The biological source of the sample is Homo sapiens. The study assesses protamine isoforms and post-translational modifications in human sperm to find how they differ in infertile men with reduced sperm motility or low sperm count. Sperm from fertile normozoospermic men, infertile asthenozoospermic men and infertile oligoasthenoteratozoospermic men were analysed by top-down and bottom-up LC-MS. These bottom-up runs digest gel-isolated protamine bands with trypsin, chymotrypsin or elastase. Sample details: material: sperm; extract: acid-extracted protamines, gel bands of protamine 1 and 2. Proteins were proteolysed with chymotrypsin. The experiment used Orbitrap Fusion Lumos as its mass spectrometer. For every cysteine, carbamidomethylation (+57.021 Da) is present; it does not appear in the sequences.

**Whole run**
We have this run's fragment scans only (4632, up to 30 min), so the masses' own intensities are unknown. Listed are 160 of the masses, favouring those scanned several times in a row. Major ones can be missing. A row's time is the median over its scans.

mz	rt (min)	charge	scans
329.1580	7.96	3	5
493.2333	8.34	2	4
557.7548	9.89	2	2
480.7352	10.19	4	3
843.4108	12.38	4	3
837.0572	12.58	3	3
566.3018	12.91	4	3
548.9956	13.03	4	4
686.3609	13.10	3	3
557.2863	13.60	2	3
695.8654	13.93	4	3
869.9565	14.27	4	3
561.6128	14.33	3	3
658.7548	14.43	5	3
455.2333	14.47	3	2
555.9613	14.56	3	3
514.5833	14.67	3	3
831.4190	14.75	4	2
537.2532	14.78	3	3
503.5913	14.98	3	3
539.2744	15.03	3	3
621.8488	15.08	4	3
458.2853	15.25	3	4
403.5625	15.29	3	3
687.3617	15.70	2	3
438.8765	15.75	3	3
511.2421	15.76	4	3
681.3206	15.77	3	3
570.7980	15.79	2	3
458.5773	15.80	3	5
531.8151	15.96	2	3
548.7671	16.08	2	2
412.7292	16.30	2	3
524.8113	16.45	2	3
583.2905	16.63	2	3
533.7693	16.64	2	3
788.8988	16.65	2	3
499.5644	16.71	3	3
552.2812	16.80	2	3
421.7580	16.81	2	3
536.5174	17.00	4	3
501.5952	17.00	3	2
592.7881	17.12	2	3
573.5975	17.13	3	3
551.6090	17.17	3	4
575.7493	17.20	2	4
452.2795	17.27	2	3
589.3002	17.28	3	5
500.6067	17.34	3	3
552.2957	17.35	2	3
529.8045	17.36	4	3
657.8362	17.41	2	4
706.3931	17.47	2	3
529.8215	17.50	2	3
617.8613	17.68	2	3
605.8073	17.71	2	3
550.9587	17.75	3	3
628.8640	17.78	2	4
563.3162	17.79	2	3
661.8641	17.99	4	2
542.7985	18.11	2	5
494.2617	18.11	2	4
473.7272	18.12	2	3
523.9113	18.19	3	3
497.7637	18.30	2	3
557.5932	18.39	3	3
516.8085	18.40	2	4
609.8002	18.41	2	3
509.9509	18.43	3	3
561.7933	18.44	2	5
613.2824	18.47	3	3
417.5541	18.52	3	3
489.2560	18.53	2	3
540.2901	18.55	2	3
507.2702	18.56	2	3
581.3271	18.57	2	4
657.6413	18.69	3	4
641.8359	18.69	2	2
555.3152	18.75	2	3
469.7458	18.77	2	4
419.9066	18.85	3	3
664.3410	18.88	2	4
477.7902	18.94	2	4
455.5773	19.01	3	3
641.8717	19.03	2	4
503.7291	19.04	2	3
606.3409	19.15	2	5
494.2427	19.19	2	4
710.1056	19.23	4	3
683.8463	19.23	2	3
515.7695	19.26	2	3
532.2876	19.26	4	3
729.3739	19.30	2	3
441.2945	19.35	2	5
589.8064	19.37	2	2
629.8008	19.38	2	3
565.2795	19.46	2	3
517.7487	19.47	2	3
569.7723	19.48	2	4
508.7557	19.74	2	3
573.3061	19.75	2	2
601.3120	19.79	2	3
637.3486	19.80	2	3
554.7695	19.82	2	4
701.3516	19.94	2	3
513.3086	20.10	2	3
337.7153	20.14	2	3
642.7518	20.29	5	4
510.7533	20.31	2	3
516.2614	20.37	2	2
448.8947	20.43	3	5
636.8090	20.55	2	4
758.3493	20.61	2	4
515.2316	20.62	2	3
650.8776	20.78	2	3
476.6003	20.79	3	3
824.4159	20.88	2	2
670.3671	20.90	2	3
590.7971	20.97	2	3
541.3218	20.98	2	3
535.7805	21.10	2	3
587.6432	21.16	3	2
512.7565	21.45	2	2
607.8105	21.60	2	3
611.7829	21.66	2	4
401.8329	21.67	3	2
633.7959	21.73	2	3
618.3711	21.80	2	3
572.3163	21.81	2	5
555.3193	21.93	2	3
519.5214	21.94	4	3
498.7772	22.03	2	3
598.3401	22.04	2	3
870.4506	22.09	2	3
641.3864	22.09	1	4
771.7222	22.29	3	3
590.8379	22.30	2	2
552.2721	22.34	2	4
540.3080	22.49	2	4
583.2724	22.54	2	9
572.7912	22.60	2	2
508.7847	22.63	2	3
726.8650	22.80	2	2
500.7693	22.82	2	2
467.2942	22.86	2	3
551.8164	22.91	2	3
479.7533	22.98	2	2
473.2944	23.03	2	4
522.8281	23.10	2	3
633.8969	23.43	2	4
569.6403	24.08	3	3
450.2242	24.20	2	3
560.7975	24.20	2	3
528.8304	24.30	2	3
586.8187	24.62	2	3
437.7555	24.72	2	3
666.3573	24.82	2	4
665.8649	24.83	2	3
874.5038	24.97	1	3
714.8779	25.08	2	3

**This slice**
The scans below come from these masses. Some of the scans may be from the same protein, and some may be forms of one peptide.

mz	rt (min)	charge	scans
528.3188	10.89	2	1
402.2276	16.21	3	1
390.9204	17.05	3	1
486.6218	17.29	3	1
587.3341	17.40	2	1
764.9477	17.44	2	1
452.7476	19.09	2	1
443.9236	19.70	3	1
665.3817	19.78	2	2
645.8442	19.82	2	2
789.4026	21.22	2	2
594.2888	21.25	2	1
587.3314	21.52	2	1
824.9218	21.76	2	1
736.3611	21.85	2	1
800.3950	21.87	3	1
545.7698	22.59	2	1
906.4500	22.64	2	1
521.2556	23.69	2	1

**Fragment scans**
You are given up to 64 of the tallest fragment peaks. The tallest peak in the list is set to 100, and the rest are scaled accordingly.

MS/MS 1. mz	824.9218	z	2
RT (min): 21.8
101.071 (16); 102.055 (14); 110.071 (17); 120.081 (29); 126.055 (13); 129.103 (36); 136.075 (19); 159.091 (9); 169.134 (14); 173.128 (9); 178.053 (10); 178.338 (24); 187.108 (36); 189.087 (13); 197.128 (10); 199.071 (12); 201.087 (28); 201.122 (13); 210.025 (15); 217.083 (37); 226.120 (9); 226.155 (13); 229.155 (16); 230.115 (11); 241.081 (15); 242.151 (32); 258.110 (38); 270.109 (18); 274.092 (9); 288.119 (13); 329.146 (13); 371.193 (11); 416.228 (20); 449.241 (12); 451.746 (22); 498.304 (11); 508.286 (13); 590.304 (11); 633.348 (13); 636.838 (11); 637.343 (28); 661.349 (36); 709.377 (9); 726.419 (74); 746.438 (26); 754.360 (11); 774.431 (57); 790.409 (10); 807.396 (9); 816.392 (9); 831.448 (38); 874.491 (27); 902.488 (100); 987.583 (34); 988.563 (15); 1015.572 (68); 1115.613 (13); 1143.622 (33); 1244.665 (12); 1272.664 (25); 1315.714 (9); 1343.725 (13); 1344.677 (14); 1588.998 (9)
Leading candidate: RFQSAAIGALQEASEA (0.99)
From: Histone H3.3 (H3-3A, P84243) (or a close relative)
Ions assigned:
| m/z | ion |
|---|---|
| 101.071 | Imm-Q |
| 102.055 | Imm-E |
| 120.081 | Imm-F |
| 201.087 | y2-H2O |
| 230.115 | internal-SAA |
| 242.151 | internal-AIG |
| 288.119 | y3-H2O |
| 329.146 | internal-QEA |
| 371.193 | internal-LQE |
| 416.228 | b8 2+ |
| 451.746 | b9 2+ |
| 508.286 | b10 2+ |
| 590.304 | b5 |
| 633.348 | a6 |
| 636.838 | b12 2+ |
| 661.349 | b6 |
| 774.431 | b7 |
| 816.392 | precursor-NH3 2+ |
| 831.448 | b8 |
| 874.491 | a9 |
| 902.488 | b9 |
| 1015.572 | b10 |
| 1143.622 | b11 |
| 1272.664 | b12 |
| 1315.714 | a13 |
| 1343.725 | b13 |

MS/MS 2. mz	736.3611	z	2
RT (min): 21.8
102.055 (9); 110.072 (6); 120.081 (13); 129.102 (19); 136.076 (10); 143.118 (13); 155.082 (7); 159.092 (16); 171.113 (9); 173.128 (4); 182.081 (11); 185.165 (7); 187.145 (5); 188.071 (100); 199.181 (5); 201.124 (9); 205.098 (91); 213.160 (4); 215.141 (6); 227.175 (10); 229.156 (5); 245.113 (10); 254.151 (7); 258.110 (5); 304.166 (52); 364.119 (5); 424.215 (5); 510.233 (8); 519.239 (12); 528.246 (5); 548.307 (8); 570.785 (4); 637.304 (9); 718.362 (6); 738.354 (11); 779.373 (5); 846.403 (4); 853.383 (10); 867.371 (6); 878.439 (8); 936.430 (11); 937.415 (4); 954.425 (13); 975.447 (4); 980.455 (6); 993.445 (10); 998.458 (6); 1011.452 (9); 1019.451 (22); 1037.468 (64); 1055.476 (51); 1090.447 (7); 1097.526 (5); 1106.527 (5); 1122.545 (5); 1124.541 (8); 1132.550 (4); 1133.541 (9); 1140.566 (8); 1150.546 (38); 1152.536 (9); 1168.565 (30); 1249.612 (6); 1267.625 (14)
Leading candidate: GINNTHTDTTIVW (0.99)
From: PIK3R3 upstream open reading frame protein (P3R3URF, A0A087WWA1)
Ions assigned:
| m/z | ion |
|---|---|
| 110.072 | Imm-H |
| 143.118 | a2 |
| 159.092 | Imm-W |
| 171.113 | b2 |
| 185.165 | internal-IV-CO |
| 187.145 | internal-TI-CO |
| 205.098 | y1 |
| 213.160 | internal-IV |
| 215.141 | internal-TI |
| 304.166 | y2 |
| 519.239 | b10-H2O 2+ |
| 528.246 | b10 2+ |
| 637.304 | b6 |
| 738.354 | b7 |
| 853.383 | b8 |
| 936.430 | b9-H2O |
| 937.415 | b9-NH3 |
| 954.425 | b9 |
| 1037.468 | b10-H2O |
| 1055.476 | b10 |
| 1140.566 | a11 |
| 1150.546 | b11-H2O |
| 1168.565 | b11 |
| 1249.612 | b12-H2O |
| 1267.625 | b12 |

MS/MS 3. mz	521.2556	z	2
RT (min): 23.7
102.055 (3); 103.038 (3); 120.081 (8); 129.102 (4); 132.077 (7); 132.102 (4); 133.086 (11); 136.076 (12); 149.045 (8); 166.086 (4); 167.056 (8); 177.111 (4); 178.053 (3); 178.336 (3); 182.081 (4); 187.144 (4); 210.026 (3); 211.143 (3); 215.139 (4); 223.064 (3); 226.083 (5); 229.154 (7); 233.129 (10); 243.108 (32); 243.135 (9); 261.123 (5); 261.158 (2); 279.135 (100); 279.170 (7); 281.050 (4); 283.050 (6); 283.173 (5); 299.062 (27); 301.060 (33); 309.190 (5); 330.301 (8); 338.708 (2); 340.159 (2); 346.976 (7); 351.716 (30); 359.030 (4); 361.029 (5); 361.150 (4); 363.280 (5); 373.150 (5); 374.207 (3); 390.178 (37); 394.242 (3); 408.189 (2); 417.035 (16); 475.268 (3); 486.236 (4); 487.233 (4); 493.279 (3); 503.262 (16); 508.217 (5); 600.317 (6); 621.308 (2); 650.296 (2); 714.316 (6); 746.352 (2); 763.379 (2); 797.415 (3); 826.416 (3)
Leading candidate: NQFLPYPY (0.99)
From: Kappa-casein (CSN3, P02668, Bos taurus), a common contaminant
Ions assigned:
| m/z | ion |
|---|---|
| 120.081 | Imm-F |
| 136.076 | Imm-Y |
| 182.081 | y1 |
| 211.143 | internal-LP |
| 226.083 | b2-NH3 |
| 243.108 | b2 |
| 261.123 | y2-H2O |
| 261.158 | internal-FL |
| 279.135 | y2 |
| 373.150 | b3-NH3 |
| 374.207 | internal-LPY |
| 390.178 | b3 |
| 475.268 | a4 |
| 486.236 | b4-NH3 |
| 503.262 | b4 |
| 600.317 | b5 |
| 746.352 | b6-NH3 |
| 763.379 | b6 |

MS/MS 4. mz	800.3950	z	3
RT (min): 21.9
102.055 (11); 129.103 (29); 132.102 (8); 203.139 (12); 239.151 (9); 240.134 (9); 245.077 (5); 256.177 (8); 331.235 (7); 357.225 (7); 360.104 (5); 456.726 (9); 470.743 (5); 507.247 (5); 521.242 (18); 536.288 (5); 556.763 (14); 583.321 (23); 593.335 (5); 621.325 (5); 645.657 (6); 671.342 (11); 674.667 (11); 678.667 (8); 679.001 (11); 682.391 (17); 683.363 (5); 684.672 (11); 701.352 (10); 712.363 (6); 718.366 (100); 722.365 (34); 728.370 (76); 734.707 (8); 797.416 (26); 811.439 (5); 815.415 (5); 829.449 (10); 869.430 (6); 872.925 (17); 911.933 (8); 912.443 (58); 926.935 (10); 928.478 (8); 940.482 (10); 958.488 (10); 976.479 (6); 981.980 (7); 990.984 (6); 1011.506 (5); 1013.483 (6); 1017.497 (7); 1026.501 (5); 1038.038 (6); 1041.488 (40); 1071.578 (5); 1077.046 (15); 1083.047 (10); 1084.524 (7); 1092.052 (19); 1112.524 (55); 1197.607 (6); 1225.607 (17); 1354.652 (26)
Leading candidate: no confident match

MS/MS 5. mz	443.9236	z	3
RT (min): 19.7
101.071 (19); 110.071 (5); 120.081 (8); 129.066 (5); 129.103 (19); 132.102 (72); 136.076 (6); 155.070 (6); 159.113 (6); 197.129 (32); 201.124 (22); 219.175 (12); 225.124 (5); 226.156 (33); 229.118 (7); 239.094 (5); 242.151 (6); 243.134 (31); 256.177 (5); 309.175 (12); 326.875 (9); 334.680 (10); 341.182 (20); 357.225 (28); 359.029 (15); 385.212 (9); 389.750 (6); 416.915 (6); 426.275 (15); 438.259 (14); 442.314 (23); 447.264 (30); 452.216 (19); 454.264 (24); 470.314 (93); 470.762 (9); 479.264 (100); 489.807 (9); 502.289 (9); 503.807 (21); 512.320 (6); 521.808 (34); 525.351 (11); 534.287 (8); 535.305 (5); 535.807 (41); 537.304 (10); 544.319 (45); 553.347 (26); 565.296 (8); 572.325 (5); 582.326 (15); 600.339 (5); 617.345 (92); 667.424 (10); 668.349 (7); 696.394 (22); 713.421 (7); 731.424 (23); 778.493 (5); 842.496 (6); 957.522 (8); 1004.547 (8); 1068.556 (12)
Leading candidate: RVTIM[Oxidation]PKDIQL (0.99)
From: Histone H3.3 (H3-3A, P84243) (or a close relative)
Ions assigned:
| m/z | ion |
|---|---|
| 101.071 | Imm-Q |
| 120.081 | b2-NH3 2+ |
| 132.102 | y1 |
| 201.124 | internal-VT |
| 226.156 | internal-PK |
| 229.118 | internal-DI |
| 242.151 | y2-H2O |
| 243.134 | y2-NH3 |
| 256.177 | b2 |
| 309.175 | b5 2+ |
| 341.182 | internal-PKD |
| 357.225 | b3 |
| 442.314 | a4 |
| 454.264 | internal-PKDI |
| 470.314 | b4 |
| 479.264 | b8 2+ |
| 535.807 | b9 2+ |
| 553.347 | b5-CH4SO |
| 582.326 | internal-PKDIQ |
| 617.345 | b5 |
| 696.394 | b6-H2O |
| 713.421 | y6 |
| 778.493 | b7-CH4SO |
| 842.496 | b7 |
| 957.522 | b8 |

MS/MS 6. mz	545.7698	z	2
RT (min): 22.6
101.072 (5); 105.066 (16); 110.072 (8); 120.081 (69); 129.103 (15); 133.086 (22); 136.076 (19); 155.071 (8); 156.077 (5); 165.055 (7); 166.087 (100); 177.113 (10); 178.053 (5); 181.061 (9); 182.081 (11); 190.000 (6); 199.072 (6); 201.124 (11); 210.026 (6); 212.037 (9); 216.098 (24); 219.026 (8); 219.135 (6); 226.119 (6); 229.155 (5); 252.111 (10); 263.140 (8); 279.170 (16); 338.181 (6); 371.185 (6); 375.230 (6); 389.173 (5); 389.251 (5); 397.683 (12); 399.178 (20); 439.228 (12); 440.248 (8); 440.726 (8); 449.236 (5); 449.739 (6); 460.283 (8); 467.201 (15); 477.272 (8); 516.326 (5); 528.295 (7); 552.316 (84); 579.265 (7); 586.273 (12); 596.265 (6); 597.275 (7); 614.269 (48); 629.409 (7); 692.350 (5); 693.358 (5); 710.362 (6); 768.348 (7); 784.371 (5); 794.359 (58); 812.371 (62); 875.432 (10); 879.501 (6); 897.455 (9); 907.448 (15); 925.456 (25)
Leading candidate: SQGGHFPTIF (0.99)
From: Ciliary microtubule inner protein 2C (CIMIP2C, A6NJV1)
Ions assigned:
| m/z | ion |
|---|---|
| 101.072 | Imm-Q |
| 110.072 | Imm-H |
| 120.081 | Imm-F |
| 166.087 | y1 |
| 199.072 | b2-NH3 |
| 216.098 | b2 |
| 252.111 | internal-GGH |
| 279.170 | y2 |
| 397.683 | b8-H2O 2+ |
| 399.178 | internal-GGHF |
| 467.201 | b5 |
| 477.272 | y4 |
| 586.273 | a6 |
| 596.265 | b6-H2O |
| 614.269 | b6 |
| 784.371 | a8 |
| 794.359 | b8-H2O |
| 812.371 | b8 |
| 897.455 | a9 |
| 907.448 | b9-H2O |
| 925.456 | b9 |

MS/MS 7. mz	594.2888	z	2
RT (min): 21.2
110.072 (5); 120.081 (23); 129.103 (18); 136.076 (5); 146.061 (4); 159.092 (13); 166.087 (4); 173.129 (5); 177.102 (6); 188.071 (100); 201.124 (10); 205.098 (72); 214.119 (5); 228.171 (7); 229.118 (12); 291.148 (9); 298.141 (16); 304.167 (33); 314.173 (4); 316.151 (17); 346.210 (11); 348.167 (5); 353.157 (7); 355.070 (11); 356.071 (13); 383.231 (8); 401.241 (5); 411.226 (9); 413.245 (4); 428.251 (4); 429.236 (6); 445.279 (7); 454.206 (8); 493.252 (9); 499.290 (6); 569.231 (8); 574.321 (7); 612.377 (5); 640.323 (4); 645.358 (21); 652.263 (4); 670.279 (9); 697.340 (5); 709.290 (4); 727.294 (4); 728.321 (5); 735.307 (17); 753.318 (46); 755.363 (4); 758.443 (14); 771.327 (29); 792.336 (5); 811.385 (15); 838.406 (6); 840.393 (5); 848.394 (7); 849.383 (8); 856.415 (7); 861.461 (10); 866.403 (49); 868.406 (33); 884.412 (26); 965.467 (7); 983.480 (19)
Compared with scan 2, this peptide measures about 284.14 Da lighter. The peaks in common include scan 2's y1 and y2. Shifted by that mass: scan 2's b6 to 353.157 (b3 here), b7 to 454.206 (b4 here), b8 to 569.231 (b5 here), b9 to 670.279 (b6 here), b10 to 771.327 (b7 here).
Leading candidate: NTHTDTTIVW (0.99)
From: PIK3R3 upstream open reading frame protein (P3R3URF, A0A087WWA1)
Ions assigned:
| m/z | ion |
|---|---|
| 110.072 | Imm-H |
| 159.092 | Imm-W |
| 205.098 | y1 |
| 304.167 | y2 |
| 353.157 | b3 |
| 454.206 | b4 |
| 569.231 | b5 |
| 652.263 | b6-H2O |
| 670.279 | b6 |
| 753.318 | b7-H2O |
| 771.327 | b7 |
| 856.415 | a8 |
| 866.403 | b8-H2O |
| 884.412 | b8 |
| 965.467 | b9-H2O |
| 983.480 | b9 |

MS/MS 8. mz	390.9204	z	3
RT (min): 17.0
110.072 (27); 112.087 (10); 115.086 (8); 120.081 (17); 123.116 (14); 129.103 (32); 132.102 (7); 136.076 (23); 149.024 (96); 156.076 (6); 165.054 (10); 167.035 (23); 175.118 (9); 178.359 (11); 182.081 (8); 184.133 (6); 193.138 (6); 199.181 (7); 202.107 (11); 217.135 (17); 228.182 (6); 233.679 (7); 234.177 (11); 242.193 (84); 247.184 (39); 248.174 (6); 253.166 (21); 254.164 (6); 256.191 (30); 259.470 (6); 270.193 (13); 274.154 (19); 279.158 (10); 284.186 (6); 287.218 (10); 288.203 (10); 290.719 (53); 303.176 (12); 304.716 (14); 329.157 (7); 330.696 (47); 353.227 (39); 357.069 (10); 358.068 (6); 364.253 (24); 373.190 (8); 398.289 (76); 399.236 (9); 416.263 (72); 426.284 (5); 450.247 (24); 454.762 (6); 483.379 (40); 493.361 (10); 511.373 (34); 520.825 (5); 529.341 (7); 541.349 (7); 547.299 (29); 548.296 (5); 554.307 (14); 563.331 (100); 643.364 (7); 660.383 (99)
Leading candidate: IRKLPFQRL (0.85); LRKLPFQRL (0.15)
Mass alone cannot separate the I and L versions.
From: Histone H3.3 (H3-3A, P84243) (or a close relative)
Ions assigned under the best match:
| m/z | ion |
|---|---|
| 112.087 | Imm-R-NH3 |
| 120.081 | Imm-F |
| 132.102 | y1 |
| 247.184 | b4-H2O 2+ |
| 253.166 | b2-NH3 |
| 256.191 | b4 2+ |
| 270.193 | b2 |
| 288.203 | y2 |
| 304.716 | b5 2+ |
| 330.696 | y5 2+ |
| 353.227 | y8 3+ |
| 373.190 | internal-PFQ |
| 398.289 | b3 |
| 399.236 | y3-NH3 |
| 416.263 | y3 |
| 483.379 | a4 |
| 493.361 | b4-H2O |
| 511.373 | b4 |
| 520.825 | y8-NH3 2+ |
| 529.341 | y8 2+ |
| 563.331 | y4 |
| 643.364 | y5-NH3 |
| 660.383 | y5 |

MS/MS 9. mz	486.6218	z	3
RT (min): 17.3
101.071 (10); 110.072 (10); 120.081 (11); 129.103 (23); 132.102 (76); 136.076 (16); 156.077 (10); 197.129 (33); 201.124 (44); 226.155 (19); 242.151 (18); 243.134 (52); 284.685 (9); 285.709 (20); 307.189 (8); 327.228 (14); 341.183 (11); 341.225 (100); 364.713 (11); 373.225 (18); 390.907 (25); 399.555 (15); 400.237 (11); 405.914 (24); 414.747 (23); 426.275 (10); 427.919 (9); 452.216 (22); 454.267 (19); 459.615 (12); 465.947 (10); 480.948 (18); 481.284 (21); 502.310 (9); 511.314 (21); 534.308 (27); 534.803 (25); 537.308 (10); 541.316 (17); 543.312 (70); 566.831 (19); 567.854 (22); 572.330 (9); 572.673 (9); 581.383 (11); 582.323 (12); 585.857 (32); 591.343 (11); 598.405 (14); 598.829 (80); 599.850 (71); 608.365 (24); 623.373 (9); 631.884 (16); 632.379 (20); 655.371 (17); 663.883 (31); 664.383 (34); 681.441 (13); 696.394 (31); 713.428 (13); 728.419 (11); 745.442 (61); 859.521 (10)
Relative to scan 5, the neutral mass is about 128.09 Da heavier. Shared peaks include that scan's y1 and y6. Shifted by that mass, divided by the ion's charge: scan 5's b4 to 598.405 (b5 here), b5 to 745.442 (b6 here), b5 2+ to 373.225 (b6 2+ here), b8 2+ to 543.312 (b9 2+ here), b9 2+ to 599.850 (b10 2+ here).
Leading candidate: KRVTIM[Oxidation]PKDIQL (0.90)
From: Histone H3.3 (H3-3A, P84243) (or a close relative)
Ions assigned:
| m/z | ion |
|---|---|
| 101.071 | Imm-Q |
| 132.102 | y1 |
| 242.151 | y2-H2O |
| 243.134 | y2-NH3 |
| 341.183 | internal-PKD |
| 364.713 | b6-NH3 2+ |
| 373.225 | b6 2+ |
| 454.267 | internal-PKDI |
| 480.948 | precursor-NH3 3+ |
| 481.284 | precursor-NH3 3+ M+1 |
| 534.308 | b9-H2O 2+ |
| 534.803 | b9-NH3 2+ |
| 543.312 | b9 2+ |
| 581.383 | b5-NH3 |
| 582.323 | internal-PKDIQ |
| 591.343 | b10-NH3 2+ |
| 598.405 | b5 |
| 599.850 | b10 2+ |
| 655.371 | b11-NH3 2+ |
| 663.883 | b11 2+ |
| 664.383 | b11 2+ M+1 |
| 681.441 | b6-CH4SO |
| 696.394 | y6-NH3 |
| 713.428 | y6 |
| 728.419 | b6-NH3 |
| 745.442 | b6 |

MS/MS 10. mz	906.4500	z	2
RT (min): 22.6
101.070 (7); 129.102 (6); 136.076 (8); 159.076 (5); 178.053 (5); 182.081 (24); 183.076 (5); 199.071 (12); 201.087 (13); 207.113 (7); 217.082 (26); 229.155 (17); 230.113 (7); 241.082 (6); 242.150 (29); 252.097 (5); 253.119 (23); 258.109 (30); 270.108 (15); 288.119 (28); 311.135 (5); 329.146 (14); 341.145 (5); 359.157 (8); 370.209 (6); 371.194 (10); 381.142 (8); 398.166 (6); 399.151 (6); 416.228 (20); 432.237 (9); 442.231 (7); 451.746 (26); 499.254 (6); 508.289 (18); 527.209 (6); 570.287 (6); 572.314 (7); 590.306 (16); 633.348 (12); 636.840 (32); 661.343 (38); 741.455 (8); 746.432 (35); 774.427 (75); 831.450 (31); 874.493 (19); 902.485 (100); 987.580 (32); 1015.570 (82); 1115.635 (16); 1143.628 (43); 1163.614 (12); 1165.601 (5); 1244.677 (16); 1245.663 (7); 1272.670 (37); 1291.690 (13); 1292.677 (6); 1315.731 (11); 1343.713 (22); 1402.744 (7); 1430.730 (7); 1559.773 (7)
Against scan 1, the neutral mass is about 163.06 Da heavier. Recurring here: scan 1's b9, b9 2+, b10, b10 2+, b11, b12, b12 2+ and b13.
Leading candidate: RFQSAAIGALQEASEAY (0.99)
From: Histone H3.3 (H3-3A, P84243) (or a close relative)
Ions assigned:
| m/z | ion |
|---|---|
| 101.070 | Imm-Q |
| 136.076 | Imm-Y |
| 159.076 | internal-SA |
| 182.081 | y1 |
| 183.076 | internal-EA-H2O |
| 199.071 | internal-SE-H2O |
| 201.087 | internal-EA |
| 217.082 | internal-SE |
| 230.113 | internal-SAA |
| 242.150 | internal-LQ |
| 253.119 | y2 |
| 258.109 | internal-QE |
| 270.108 | internal-EAS-H2O |
| 288.119 | internal-EAS |
| 311.135 | internal-QEA-H2O |
| 329.146 | internal-QEA |
| 359.157 | internal-ASEA |
| 370.209 | internal-GALQ |
| 371.194 | internal-LQE |
| 416.228 | b8 2+ |
| 432.237 | b3 |
| 442.231 | internal-ALQE |
| 451.746 | b9 2+ |
| 508.289 | b10 2+ |
| 572.314 | b11 2+ |
| 590.306 | b5 |
| 633.348 | a6 |
| 636.840 | b12 2+ |
| 661.343 | b6 |
| 746.432 | a7 |
| 774.427 | b7 |
| 831.450 | b8 |
| 874.493 | a9 |
| 902.485 | b9 |
| 987.580 | a10 |
| 1015.570 | b10 |
| 1115.635 | a11 |
| 1143.628 | b11 |
| 1244.677 | a12 |
| 1272.670 | b12 |
| 1343.713 | b13 |
| 1402.744 | a14 |
| 1430.730 | b14 |
| 1559.773 | b15 |

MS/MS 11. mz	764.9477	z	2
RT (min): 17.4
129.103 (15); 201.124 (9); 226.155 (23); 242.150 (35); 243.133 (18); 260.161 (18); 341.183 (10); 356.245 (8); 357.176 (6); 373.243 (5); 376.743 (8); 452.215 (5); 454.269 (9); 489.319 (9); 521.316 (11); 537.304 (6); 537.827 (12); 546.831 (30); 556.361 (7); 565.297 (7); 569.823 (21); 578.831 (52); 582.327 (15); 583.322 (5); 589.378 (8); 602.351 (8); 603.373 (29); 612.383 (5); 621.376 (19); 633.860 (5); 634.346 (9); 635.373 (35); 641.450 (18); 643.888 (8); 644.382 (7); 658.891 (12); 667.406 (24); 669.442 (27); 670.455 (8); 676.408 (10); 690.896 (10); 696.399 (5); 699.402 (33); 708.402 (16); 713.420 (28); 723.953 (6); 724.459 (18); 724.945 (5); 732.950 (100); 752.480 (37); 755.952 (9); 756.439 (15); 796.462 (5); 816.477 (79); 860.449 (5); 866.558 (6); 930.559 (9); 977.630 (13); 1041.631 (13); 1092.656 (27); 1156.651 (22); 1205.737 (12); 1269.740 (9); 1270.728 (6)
Compared with scan 9, this peptide measures about 71.04 Da heavier. Shared peaks include scan 9's y6. Moved by the same mass, divided by the ion's charge: scan 9's b5 to 669.442 (b6 here), b6 to 816.477 (b7 here), b9 2+ to 578.831 (b10 2+ here), b10 2+ to 635.373 (b11 2+ here), b11 2+ to 699.402 (b12 2+ here).
Leading candidate: AKRVTIM[Oxidation]PKDIQL (0.99)
From: Histone H3.3 (H3-3A, P84243) (or a close relative)
Ions assigned:
| m/z | ion |
|---|---|
| 201.124 | internal-VT |
| 226.155 | internal-PK |
| 242.150 | y2-H2O |
| 243.133 | y2-NH3 |
| 260.161 | y2 |
| 341.183 | internal-PKD |
| 356.245 | b3 |
| 357.176 | internal-DIQ |
| 373.243 | y3 |
| 454.269 | internal-PKDI |
| 521.316 | b9 2+ |
| 556.361 | b5 |
| 569.823 | b10-H2O 2+ |
| 578.831 | b10 2+ |
| 582.327 | internal-PKDIQ |
| 635.373 | b11 2+ |
| 641.450 | a6 |
| 669.442 | b6 |
| 696.399 | y6-NH3 |
| 699.402 | b12 2+ |
| 713.420 | y6 |
| 732.950 | precursor-CH4SO 2+ |
| 752.480 | b7-CH4SO |
| 756.439 | precursor-NH3 2+ |
| 796.462 | y7-CH4SO |
| 816.477 | b7 |
| 860.449 | y7 |
| 977.630 | b9-CH4SO |
| 1041.631 | b9 |
| 1092.656 | b10-CH4SO |
| 1156.651 | b10 |
| 1205.737 | b11-CH4SO |
| 1269.740 | b11 |

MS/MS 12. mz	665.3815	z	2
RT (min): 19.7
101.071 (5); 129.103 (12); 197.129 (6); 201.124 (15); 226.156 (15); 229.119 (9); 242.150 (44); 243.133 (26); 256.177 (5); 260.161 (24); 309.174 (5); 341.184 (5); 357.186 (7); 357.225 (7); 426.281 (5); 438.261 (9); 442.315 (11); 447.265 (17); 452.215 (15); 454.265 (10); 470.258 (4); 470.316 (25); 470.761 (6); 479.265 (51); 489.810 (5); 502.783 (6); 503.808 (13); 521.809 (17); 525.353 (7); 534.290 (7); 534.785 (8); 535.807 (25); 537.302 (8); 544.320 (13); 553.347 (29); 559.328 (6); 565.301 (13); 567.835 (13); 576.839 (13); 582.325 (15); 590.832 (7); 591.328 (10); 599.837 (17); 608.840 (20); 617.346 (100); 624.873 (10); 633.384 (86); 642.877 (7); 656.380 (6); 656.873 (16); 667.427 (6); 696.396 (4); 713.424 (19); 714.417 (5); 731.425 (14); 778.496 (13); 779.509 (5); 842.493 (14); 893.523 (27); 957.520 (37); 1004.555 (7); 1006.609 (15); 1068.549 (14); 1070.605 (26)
The same neutral mass as scan 5, in a different charge state and at about the same time. Recurring here: scan 5's b3, b5, b5 2+, b7, b8, b8 2+, b9 2+ and y6.
Leading candidate: RVTIM[Oxidation]PKDIQL (0.99)
From: Histone H3.3 (H3-3A, P84243) (or a close relative)
Ions assigned:
| m/z | ion |
|---|---|
| 101.071 | Imm-Q |
| 201.124 | internal-VT |
| 226.156 | internal-PK |
| 229.119 | internal-DI |
| 242.150 | y2-H2O |
| 243.133 | y2-NH3 |
| 256.177 | b2 |
| 260.161 | y2 |
| 309.174 | b5 2+ |
| 341.184 | internal-PKD |
| 357.225 | b3 |
| 454.265 | internal-PKDI |
| 470.258 | y4-H2O |
| 479.265 | b8 2+ |
| 535.807 | b9 2+ |
| 553.347 | b5-CH4SO |
| 582.325 | internal-PKDIQ |
| 590.832 | b10-H2O 2+ |
| 591.328 | b10-NH3 2+ |
| 599.837 | b10 2+ |
| 617.346 | b5 |
| 633.384 | precursor-CH4SO 2+ |
| 656.380 | precursor-H2O 2+ |
| 656.873 | precursor-NH3 2+ |
| 713.424 | y6 |
| 778.496 | b7-CH4SO |
| 842.493 | b7 |
| 893.523 | b8-CH4SO |
| 957.520 | b8 |
| 1006.609 | b9-CH4SO |
| 1070.605 | b9 |

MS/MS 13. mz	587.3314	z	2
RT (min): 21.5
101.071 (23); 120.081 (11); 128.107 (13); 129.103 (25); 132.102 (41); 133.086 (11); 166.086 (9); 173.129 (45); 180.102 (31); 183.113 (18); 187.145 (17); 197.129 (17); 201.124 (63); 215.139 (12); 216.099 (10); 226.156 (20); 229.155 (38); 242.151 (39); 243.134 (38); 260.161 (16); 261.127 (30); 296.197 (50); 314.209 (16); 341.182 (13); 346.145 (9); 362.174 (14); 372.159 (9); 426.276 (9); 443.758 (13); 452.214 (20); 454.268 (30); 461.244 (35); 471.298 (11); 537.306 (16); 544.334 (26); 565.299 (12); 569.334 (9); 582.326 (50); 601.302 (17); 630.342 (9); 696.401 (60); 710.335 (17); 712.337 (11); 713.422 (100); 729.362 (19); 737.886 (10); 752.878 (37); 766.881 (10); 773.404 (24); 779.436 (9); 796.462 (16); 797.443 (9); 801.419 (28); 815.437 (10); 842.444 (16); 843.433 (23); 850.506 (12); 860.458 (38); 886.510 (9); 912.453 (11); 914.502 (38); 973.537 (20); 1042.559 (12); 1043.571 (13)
Relative to scan 12, this peptide measures about 156.10 Da lighter. Shared peaks include that scan's y2 and y6. Moved by the same mass: that scan's b3 to 201.124 (b2 here), b5 to 461.244 (b4 here), b8 to 801.419 (b7 here), b9 to 914.502 (b8 here).
Leading candidate: VTIM[Oxidation]PKDIQL (0.99)
From: Histone H3.3 (H3-3A, P84243) (or a close relative)
Ions assigned:
| m/z | ion |
|---|---|
| 101.071 | Imm-Q |
| 132.102 | y1 |
| 173.129 | a2 |
| 183.113 | b2-H2O |
| 187.145 | internal-TI-CO |
| 197.129 | internal-TI-H2O |
| 201.124 | b2 |
| 215.139 | internal-TI |
| 226.156 | internal-PK |
| 242.151 | y2-H2O |
| 243.134 | y2-NH3 |
| 260.161 | y2 |
| 261.127 | internal-IM[Oxidation] |
| 296.197 | b3-H2O |
| 314.209 | b3 |
| 341.182 | internal-PKD |
| 362.174 | internal-TIM[Oxidation] |
| 454.268 | internal-PKDI |
| 461.244 | b4 |
| 582.326 | internal-PKDIQ |
| 696.401 | y6-NH3 |
| 713.422 | y6 |
| 796.462 | y7-CH4SO |
| 801.419 | b7 |
| 842.444 | y7-H2O |
| 843.433 | y7-NH3 |
| 850.506 | b8-CH4SO |
| 860.458 | y7 |
| 886.510 | a8 |
| 914.502 | b8 |
| 973.537 | y8 |
| 1042.559 | b9 |
| 1043.571 | b9 M+1 |

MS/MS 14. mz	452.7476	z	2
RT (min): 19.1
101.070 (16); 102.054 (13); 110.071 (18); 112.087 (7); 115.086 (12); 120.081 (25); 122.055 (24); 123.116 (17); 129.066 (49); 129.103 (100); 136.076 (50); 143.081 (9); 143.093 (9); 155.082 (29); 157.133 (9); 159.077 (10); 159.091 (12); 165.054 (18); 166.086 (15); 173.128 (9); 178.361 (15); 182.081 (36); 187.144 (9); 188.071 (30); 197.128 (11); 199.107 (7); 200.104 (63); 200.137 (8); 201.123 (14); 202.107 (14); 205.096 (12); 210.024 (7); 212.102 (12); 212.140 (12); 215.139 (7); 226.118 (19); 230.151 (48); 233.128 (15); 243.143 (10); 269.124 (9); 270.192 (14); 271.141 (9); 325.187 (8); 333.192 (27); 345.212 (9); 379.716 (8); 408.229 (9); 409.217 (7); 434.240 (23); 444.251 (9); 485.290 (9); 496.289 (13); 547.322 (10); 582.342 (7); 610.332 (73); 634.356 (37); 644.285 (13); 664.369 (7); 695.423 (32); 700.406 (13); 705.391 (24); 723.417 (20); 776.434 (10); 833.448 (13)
Leading candidate: AGAASLTKW (0.99)
From: Protein Flattop (CFAP126, Q5VTH2)
Ions assigned:
| m/z | ion |
|---|---|
| 101.070 | a2 |
| 129.066 | b2 |
| 159.091 | Imm-W |
| 200.104 | b3 |
| 205.096 | y1 |
| 243.143 | a4 |
| 271.141 | b4 |
| 333.192 | y2 |
| 379.716 | y7-H2O 2+ |
| 408.229 | y8-H2O 2+ |
| 434.240 | y3 |
| 547.322 | y4 |
| 634.356 | y5 |
| 700.406 | b8 |
| 705.391 | y6 |
| 776.434 | y7 |
| 833.448 | y8 |

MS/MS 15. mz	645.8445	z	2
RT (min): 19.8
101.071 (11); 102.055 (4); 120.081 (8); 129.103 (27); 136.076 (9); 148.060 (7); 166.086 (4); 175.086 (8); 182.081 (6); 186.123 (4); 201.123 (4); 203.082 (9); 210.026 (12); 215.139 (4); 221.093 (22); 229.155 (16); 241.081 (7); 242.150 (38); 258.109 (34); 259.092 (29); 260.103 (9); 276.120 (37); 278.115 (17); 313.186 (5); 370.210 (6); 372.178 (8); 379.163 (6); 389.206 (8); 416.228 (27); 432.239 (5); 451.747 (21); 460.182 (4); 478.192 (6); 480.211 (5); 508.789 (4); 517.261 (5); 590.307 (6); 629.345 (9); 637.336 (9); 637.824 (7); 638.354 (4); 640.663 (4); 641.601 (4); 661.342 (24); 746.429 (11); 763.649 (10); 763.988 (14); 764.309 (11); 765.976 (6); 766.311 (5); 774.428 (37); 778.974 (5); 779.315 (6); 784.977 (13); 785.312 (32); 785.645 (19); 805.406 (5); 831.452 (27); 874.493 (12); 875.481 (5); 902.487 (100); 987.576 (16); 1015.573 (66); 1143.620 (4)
Relative to scan 1, this peptide measures about 358.15 Da lighter. Recurring here: that scan's b6, b7, b8, b8 2+, b9, b9 2+, b10 and b11.
Leading candidate: RFQSAAIGALQE (0.99)
From: Histone H3.3 (H3-3A, P84243) (or a close relative)
Ions assigned:
| m/z | ion |
|---|---|
| 101.071 | Imm-Q |
| 102.055 | Imm-E |
| 120.081 | Imm-F |
| 148.060 | y1 |
| 242.150 | internal-LQ |
| 258.109 | y2-H2O |
| 259.092 | y2-NH3 |
| 276.120 | y2 |
| 313.186 | internal-ALQ |
| 370.210 | internal-GALQ |
| 372.178 | y3-NH3 |
| 389.206 | y3 |
| 416.228 | b8 2+ |
| 432.239 | b3 |
| 451.747 | b9 2+ |
| 517.261 | y5 |
| 590.307 | b5 |
| 637.336 | precursor-NH3 2+ |
| 661.342 | b6 |
| 746.429 | a7 |
| 774.428 | b7 |
| 831.452 | b8 |
| 874.493 | a9 |
| 902.487 | b9 |
| 987.576 | a10 |
| 1015.573 | b10 |
| 1143.620 | b11 |

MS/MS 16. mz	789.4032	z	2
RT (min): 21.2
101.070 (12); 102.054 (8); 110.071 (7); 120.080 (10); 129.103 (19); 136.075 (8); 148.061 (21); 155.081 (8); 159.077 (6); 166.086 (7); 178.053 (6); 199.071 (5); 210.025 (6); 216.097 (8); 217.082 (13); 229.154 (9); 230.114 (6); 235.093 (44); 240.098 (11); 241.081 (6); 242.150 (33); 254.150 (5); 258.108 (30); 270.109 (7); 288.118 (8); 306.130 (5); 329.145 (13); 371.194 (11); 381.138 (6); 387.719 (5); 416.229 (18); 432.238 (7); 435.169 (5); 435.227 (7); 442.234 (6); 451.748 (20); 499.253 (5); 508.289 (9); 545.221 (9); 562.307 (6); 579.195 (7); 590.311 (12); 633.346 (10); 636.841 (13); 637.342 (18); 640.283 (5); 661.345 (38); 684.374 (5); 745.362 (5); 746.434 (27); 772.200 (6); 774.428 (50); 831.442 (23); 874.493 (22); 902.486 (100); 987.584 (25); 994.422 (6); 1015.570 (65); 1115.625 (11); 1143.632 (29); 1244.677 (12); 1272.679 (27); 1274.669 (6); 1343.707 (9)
Relative to scan 1, this peptide measures about 71.04 Da lighter. The peaks in common include that scan's b9, b9 2+, b10, b10 2+, b11, b12, b12 2+ and b13.
Leading candidate: RFQSAAIGALQEASE (0.99)
From: Histone H3.3 (H3-3A, P84243) (or a close relative)
Ions assigned:
| m/z | ion |
|---|---|
| 101.070 | Imm-Q |
| 102.054 | Imm-E |
| 120.080 | Imm-F |
| 148.061 | y1 |
| 159.077 | internal-SA |
| 216.097 | internal-QS |
| 217.082 | y2-H2O |
| 230.114 | internal-SAA |
| 235.093 | y2 |
| 240.098 | internal-QE-H2O |
| 242.150 | internal-LQ |
| 258.108 | internal-QE |
| 288.118 | y3-H2O |
| 306.130 | y3 |
| 329.145 | internal-QEA |
| 371.194 | internal-LQE |
| 387.719 | b7 2+ |
| 416.229 | b8 2+ |
| 432.238 | b3 |
| 435.169 | y4 |
| 442.234 | internal-ALQE |
| 451.748 | b9 2+ |
| 508.289 | b10 2+ |
| 545.221 | y5-H2O |
| 590.311 | b5 |
| 633.346 | a6 |
| 636.841 | b12 2+ |
| 637.342 | b12 2+ M+1 |
| 661.345 | b6 |
| 746.434 | a7 |
| 774.428 | b7 |
| 831.442 | b8 |
| 874.493 | a9 |
| 902.486 | b9 |
| 1015.570 | b10 |
| 1143.632 | b11 |
| 1244.677 | a12 |
| 1272.679 | b12 |
| 1343.707 | b13 |

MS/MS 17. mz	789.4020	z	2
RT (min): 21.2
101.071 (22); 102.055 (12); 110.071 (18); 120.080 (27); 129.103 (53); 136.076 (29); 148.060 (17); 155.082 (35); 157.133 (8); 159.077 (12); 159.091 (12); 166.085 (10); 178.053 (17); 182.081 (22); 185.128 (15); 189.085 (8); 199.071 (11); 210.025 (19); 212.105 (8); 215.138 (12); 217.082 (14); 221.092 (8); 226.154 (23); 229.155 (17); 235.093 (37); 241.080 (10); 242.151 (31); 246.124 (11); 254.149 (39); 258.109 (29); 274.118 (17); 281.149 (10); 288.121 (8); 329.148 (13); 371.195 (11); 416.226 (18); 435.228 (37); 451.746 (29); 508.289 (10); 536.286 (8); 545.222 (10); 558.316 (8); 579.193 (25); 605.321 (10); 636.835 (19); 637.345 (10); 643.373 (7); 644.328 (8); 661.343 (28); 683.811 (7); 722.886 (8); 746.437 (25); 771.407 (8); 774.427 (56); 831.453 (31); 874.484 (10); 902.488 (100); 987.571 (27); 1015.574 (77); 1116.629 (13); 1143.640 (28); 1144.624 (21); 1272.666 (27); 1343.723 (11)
The same precursor as scan 16 and at about the same time. Recurring here: scan 16's b10, b10 2+, b11, b12, b12 2+, b13, y1 and y2.
Leading candidate: RFQSAAIGALQEASE (0.99)
From: Histone H3.3 (H3-3A, P84243) (or a close relative)
Ions assigned:
| m/z | ion |
|---|---|
| 101.071 | Imm-Q |
| 102.055 | Imm-E |
| 120.080 | Imm-F |
| 148.060 | y1 |
| 157.133 | internal-AI-CO |
| 159.077 | internal-SA |
| 185.128 | internal-AI |
| 217.082 | y2-H2O |
| 235.093 | y2 |
| 242.151 | internal-LQ |
| 258.109 | internal-QE |
| 288.121 | y3-H2O |
| 329.148 | internal-QEA |
| 371.195 | internal-LQE |
| 416.226 | b8 2+ |
| 451.746 | b9 2+ |
| 508.289 | b10 2+ |
| 545.222 | y5-H2O |
| 636.835 | b12 2+ |
| 661.343 | b6 |
| 746.437 | a7 |
| 774.427 | b7 |
| 831.453 | b8 |
| 902.488 | b9 |
| 987.571 | a10 |
| 1015.574 | b10 |
| 1143.640 | b11 |
| 1272.666 | b12 |
| 1343.723 | b13 |

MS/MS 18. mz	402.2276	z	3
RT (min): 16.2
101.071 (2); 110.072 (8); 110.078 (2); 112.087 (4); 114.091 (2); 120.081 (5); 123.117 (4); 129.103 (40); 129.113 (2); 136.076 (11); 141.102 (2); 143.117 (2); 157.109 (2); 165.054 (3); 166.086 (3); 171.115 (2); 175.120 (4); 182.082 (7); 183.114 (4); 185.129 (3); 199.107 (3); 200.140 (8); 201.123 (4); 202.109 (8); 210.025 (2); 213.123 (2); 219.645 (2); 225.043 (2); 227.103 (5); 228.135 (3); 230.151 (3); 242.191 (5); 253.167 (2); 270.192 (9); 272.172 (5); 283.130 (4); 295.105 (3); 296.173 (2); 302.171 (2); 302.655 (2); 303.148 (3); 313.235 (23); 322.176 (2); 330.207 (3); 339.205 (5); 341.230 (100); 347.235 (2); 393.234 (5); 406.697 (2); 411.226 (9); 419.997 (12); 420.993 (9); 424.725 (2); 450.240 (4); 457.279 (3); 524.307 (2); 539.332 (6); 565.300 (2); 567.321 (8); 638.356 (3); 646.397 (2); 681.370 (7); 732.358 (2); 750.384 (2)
Leading candidate: RLAPENLKTY (0.99)
From: Ciliary microtubule inner protein 2C (CIMIP2C, A6NJV1)
Ions assigned:
| m/z | ion |
|---|---|
| 112.087 | Imm-R-NH3 |
| 129.113 | a1 |
| 136.076 | Imm-Y |
| 171.115 | b3 2+ |
| 182.082 | y1 |
| 185.129 | internal-LA |
| 199.107 | internal-PE-CO |
| 200.140 | internal-NL-CO |
| 219.645 | b4 2+ |
| 227.103 | internal-PE |
| 228.135 | internal-NL |
| 230.151 | internal-KT |
| 253.167 | b2-NH3 |
| 270.192 | b2 |
| 283.130 | y2 |
| 313.235 | a3 |
| 341.230 | b3 |
| 411.226 | y3 |
| 457.279 | internal-NLKT |
| 524.307 | y4 |
| 539.332 | a5 |
| 567.321 | b5 |
| 638.356 | y5 |
| 681.370 | b6 |

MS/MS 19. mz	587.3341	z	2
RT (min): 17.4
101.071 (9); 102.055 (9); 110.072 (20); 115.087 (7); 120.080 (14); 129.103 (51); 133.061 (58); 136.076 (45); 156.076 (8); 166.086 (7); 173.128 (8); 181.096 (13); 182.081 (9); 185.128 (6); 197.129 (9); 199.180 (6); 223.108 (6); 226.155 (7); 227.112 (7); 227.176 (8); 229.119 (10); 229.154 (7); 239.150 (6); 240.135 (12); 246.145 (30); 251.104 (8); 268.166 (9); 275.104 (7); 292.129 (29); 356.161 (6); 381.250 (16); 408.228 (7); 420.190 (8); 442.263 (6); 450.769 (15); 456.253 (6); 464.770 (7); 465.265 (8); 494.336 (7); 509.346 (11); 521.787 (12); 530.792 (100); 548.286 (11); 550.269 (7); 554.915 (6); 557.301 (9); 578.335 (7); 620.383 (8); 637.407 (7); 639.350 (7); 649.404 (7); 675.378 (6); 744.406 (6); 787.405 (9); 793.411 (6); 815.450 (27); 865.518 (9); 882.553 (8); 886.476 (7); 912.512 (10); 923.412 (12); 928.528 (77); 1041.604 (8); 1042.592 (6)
Leading candidate: YQQKPVALIN (0.99)
From: Kappa-casein (CSN3, P02668, Bos taurus), a common contaminant
Ions assigned:
| m/z | ion |
|---|---|
| 101.071 | Imm-Q |
| 133.061 | y1 |
| 136.076 | Imm-Y |
| 185.128 | internal-AL |
| 197.129 | internal-PV |
| 199.180 | internal-LI-CO |
| 226.155 | internal-KP |
| 227.176 | internal-LI |
| 229.119 | y2-NH3 |
| 246.145 | y2 |
| 268.166 | internal-PVA |
| 275.104 | b2-NH3 |
| 292.129 | b2 |
| 381.250 | internal-PVAL |
| 408.228 | b7 2+ |
| 420.190 | b3 |
| 456.253 | b8-NH3 2+ |
| 464.770 | b8 2+ |
| 494.336 | internal-PVALI |
| 548.286 | b4 |
| 578.335 | precursor-H2O 2+ |
| 744.406 | b6 |
| 815.450 | b7 |
| 865.518 | y8-NH3 |
| 882.553 | y8 |
| 928.528 | b8 |
| 1041.604 | b9 |

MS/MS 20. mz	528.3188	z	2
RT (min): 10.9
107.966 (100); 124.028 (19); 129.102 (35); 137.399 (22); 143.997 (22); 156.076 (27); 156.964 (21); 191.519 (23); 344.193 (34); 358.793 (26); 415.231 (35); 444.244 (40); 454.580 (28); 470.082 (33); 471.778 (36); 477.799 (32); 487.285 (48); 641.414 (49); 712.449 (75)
Leading candidate: TGGKAPRKQL (0.85); none of these (0.15)
From: Histone H3.3 (H3-3A, P84243) (or a close relative)
Ions assigned:
| m/z | ion |
|---|---|
| 344.193 | b4 |
| 415.231 | b5 |
| 477.799 | y9 2+ |
| 641.414 | y5 |
| 712.449 | y6 |

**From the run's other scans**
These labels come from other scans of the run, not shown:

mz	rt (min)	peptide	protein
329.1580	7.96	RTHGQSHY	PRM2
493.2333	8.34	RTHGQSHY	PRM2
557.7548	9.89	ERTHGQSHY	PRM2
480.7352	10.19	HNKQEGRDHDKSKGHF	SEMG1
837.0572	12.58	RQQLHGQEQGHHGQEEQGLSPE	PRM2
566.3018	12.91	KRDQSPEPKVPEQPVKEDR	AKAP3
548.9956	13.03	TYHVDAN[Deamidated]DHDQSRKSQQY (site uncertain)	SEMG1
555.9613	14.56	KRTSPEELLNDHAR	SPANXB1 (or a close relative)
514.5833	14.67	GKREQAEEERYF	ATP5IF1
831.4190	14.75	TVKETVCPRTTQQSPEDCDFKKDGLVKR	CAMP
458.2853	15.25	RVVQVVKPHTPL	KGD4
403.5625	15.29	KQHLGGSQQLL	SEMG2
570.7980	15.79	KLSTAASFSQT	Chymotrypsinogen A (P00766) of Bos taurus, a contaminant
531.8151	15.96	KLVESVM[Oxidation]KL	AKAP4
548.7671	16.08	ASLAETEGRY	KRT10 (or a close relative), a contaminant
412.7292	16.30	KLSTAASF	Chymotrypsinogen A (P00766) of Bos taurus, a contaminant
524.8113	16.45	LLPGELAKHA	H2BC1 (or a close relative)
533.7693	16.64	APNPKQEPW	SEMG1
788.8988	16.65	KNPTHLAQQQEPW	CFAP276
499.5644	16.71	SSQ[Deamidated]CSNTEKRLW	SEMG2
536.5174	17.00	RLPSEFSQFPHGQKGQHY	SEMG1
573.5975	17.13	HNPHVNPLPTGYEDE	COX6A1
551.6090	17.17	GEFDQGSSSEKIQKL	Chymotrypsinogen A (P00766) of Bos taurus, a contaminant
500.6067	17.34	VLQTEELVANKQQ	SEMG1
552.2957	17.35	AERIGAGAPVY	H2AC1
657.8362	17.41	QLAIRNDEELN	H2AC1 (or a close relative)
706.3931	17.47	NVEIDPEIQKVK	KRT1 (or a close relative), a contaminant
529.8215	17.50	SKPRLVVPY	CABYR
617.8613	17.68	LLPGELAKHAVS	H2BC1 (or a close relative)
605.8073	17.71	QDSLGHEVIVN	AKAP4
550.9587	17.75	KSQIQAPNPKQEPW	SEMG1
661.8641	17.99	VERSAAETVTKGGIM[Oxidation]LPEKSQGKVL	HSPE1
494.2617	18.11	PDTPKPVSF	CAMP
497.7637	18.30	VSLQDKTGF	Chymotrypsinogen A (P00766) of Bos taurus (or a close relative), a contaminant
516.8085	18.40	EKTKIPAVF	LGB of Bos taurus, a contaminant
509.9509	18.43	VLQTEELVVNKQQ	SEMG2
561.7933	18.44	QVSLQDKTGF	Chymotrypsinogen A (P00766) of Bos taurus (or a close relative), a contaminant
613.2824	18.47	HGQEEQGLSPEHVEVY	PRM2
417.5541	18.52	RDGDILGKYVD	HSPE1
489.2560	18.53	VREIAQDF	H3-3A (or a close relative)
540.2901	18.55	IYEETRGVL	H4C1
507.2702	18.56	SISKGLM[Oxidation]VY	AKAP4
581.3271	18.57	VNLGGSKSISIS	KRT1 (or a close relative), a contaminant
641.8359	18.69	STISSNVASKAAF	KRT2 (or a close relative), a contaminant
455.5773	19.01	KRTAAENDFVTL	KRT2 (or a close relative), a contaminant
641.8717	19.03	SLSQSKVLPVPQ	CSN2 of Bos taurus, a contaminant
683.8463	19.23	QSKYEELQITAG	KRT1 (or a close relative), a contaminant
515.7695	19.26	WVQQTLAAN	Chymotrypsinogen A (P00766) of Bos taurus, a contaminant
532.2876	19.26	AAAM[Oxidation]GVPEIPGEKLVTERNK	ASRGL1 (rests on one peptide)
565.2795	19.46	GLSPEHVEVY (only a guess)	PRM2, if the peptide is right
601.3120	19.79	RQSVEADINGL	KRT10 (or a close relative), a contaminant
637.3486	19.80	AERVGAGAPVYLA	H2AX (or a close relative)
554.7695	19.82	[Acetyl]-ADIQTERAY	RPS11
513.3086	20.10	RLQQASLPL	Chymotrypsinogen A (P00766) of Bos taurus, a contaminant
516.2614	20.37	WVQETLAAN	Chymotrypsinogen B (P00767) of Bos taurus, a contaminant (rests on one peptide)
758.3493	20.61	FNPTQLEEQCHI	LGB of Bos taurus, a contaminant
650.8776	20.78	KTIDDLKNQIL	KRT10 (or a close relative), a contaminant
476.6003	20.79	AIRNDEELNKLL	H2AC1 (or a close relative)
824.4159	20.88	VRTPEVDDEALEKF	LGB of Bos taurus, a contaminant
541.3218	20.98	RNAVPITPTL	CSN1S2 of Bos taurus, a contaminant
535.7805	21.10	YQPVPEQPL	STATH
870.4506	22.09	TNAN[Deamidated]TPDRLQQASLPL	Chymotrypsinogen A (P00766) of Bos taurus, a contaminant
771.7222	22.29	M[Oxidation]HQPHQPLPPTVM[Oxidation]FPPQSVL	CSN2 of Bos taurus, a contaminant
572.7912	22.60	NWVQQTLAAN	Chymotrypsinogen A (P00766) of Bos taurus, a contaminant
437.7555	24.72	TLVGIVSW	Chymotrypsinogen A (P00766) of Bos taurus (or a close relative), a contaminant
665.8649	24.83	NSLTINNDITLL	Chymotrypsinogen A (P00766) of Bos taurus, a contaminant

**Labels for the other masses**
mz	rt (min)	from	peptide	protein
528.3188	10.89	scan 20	TGGKAPRKQL	H3-3A (or a close relative)
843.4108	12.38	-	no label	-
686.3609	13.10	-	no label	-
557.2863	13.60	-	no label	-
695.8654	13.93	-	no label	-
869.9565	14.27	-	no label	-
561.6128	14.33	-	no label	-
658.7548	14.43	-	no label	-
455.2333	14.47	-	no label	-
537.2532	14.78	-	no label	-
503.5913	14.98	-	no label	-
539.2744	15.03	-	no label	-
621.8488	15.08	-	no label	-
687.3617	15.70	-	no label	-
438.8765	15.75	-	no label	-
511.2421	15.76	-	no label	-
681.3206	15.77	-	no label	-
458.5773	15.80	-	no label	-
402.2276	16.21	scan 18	RLAPENLKTY	CIMIP2C
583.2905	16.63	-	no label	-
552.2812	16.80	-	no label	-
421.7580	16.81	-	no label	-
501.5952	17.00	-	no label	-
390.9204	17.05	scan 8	IRKLPFQRL	H3-3A (or a close relative)
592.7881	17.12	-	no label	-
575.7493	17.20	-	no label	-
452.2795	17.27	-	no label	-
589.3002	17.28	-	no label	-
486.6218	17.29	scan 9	KRVTIM[Oxidation]PKDIQL	H3-3A (or a close relative)
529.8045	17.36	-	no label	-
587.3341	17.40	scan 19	YQQKPVALIN	CSN3 of Bos taurus, a contaminant
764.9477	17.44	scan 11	AKRVTIM[Oxidation]PKDIQL	H3-3A (or a close relative)
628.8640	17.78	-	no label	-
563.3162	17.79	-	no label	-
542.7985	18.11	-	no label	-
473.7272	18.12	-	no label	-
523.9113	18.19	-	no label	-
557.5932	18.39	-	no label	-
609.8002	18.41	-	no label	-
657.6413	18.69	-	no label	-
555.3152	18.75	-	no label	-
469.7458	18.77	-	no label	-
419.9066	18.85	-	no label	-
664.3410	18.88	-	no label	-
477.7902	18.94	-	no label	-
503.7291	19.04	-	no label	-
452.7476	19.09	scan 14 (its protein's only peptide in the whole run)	AGAASLTKW	CFAP126 (rests on one peptide)
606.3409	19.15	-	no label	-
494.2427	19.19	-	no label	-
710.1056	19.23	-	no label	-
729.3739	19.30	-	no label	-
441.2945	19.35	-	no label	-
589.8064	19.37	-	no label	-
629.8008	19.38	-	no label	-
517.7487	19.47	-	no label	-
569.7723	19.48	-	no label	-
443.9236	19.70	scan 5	RVTIM[Oxidation]PKDIQL	H3-3A (or a close relative)
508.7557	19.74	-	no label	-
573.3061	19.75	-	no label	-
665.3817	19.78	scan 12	RVTIM[Oxidation]PKDIQL	H3-3A (or a close relative)
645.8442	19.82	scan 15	RFQSAAIGALQE	H3-3A (or a close relative)
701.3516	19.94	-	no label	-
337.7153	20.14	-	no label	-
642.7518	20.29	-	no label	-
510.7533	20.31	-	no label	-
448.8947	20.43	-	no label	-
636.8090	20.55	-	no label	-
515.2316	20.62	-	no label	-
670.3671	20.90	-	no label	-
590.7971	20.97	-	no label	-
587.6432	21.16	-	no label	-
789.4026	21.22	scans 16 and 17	RFQSAAIGALQEASE	H3-3A (or a close relative)
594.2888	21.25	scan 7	NTHTDTTIVW	P3R3URF
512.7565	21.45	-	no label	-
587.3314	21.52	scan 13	VTIM[Oxidation]PKDIQL	H3-3A (or a close relative)
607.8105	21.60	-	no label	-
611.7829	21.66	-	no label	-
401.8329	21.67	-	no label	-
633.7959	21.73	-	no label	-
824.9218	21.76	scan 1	RFQSAAIGALQEASEA	H3-3A (or a close relative)
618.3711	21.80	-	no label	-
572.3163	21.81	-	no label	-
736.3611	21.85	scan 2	GINNTHTDTTIVW	P3R3URF
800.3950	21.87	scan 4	no label	-
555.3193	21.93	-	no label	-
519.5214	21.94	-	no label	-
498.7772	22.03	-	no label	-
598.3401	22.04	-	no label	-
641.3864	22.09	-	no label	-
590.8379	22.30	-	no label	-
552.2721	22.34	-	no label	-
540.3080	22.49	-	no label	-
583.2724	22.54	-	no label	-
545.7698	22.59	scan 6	SQGGHFPTIF	CIMIP2C
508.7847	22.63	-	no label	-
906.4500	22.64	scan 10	RFQSAAIGALQEASEAY	H3-3A (or a close relative)
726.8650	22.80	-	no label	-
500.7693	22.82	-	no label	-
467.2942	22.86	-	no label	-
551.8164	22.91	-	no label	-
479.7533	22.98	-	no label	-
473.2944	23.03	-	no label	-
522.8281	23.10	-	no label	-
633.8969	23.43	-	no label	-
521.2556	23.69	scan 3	NQFLPYPY	CSN3 of Bos taurus, a contaminant
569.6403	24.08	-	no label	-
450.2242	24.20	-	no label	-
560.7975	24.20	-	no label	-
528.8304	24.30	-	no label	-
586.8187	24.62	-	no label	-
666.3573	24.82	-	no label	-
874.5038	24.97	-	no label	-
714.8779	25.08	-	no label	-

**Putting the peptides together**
- Scans 1, 5, 8, 9, 10, 11, 12, 13, 15, 16, 17 and 20: 10 peptides of Histone H3.3 (H3-3A, P84243). These scans cover residues 12-21, 63-71, 84-100 and 115-127 of its 136 residues. Each could also come from a close relative.
- Scans 2 and 7: 2 peptides of PIK3R3 upstream open reading frame protein (P3R3URF, A0A087WWA1). These scans cover residues 64-76 of its 95 residues.
- Scans 3 and 19: 2 peptides of Kappa-casein (CSN3, P02668, Bos taurus), a common contaminant. These scans cover residues 64-81 of its 190 residues.
- Scans 6 and 18: 2 peptides of Ciliary microtubule inner protein 2C (CIMIP2C, A6NJV1). These scans cover residues 65-74 and 167-176 of its 201 residues.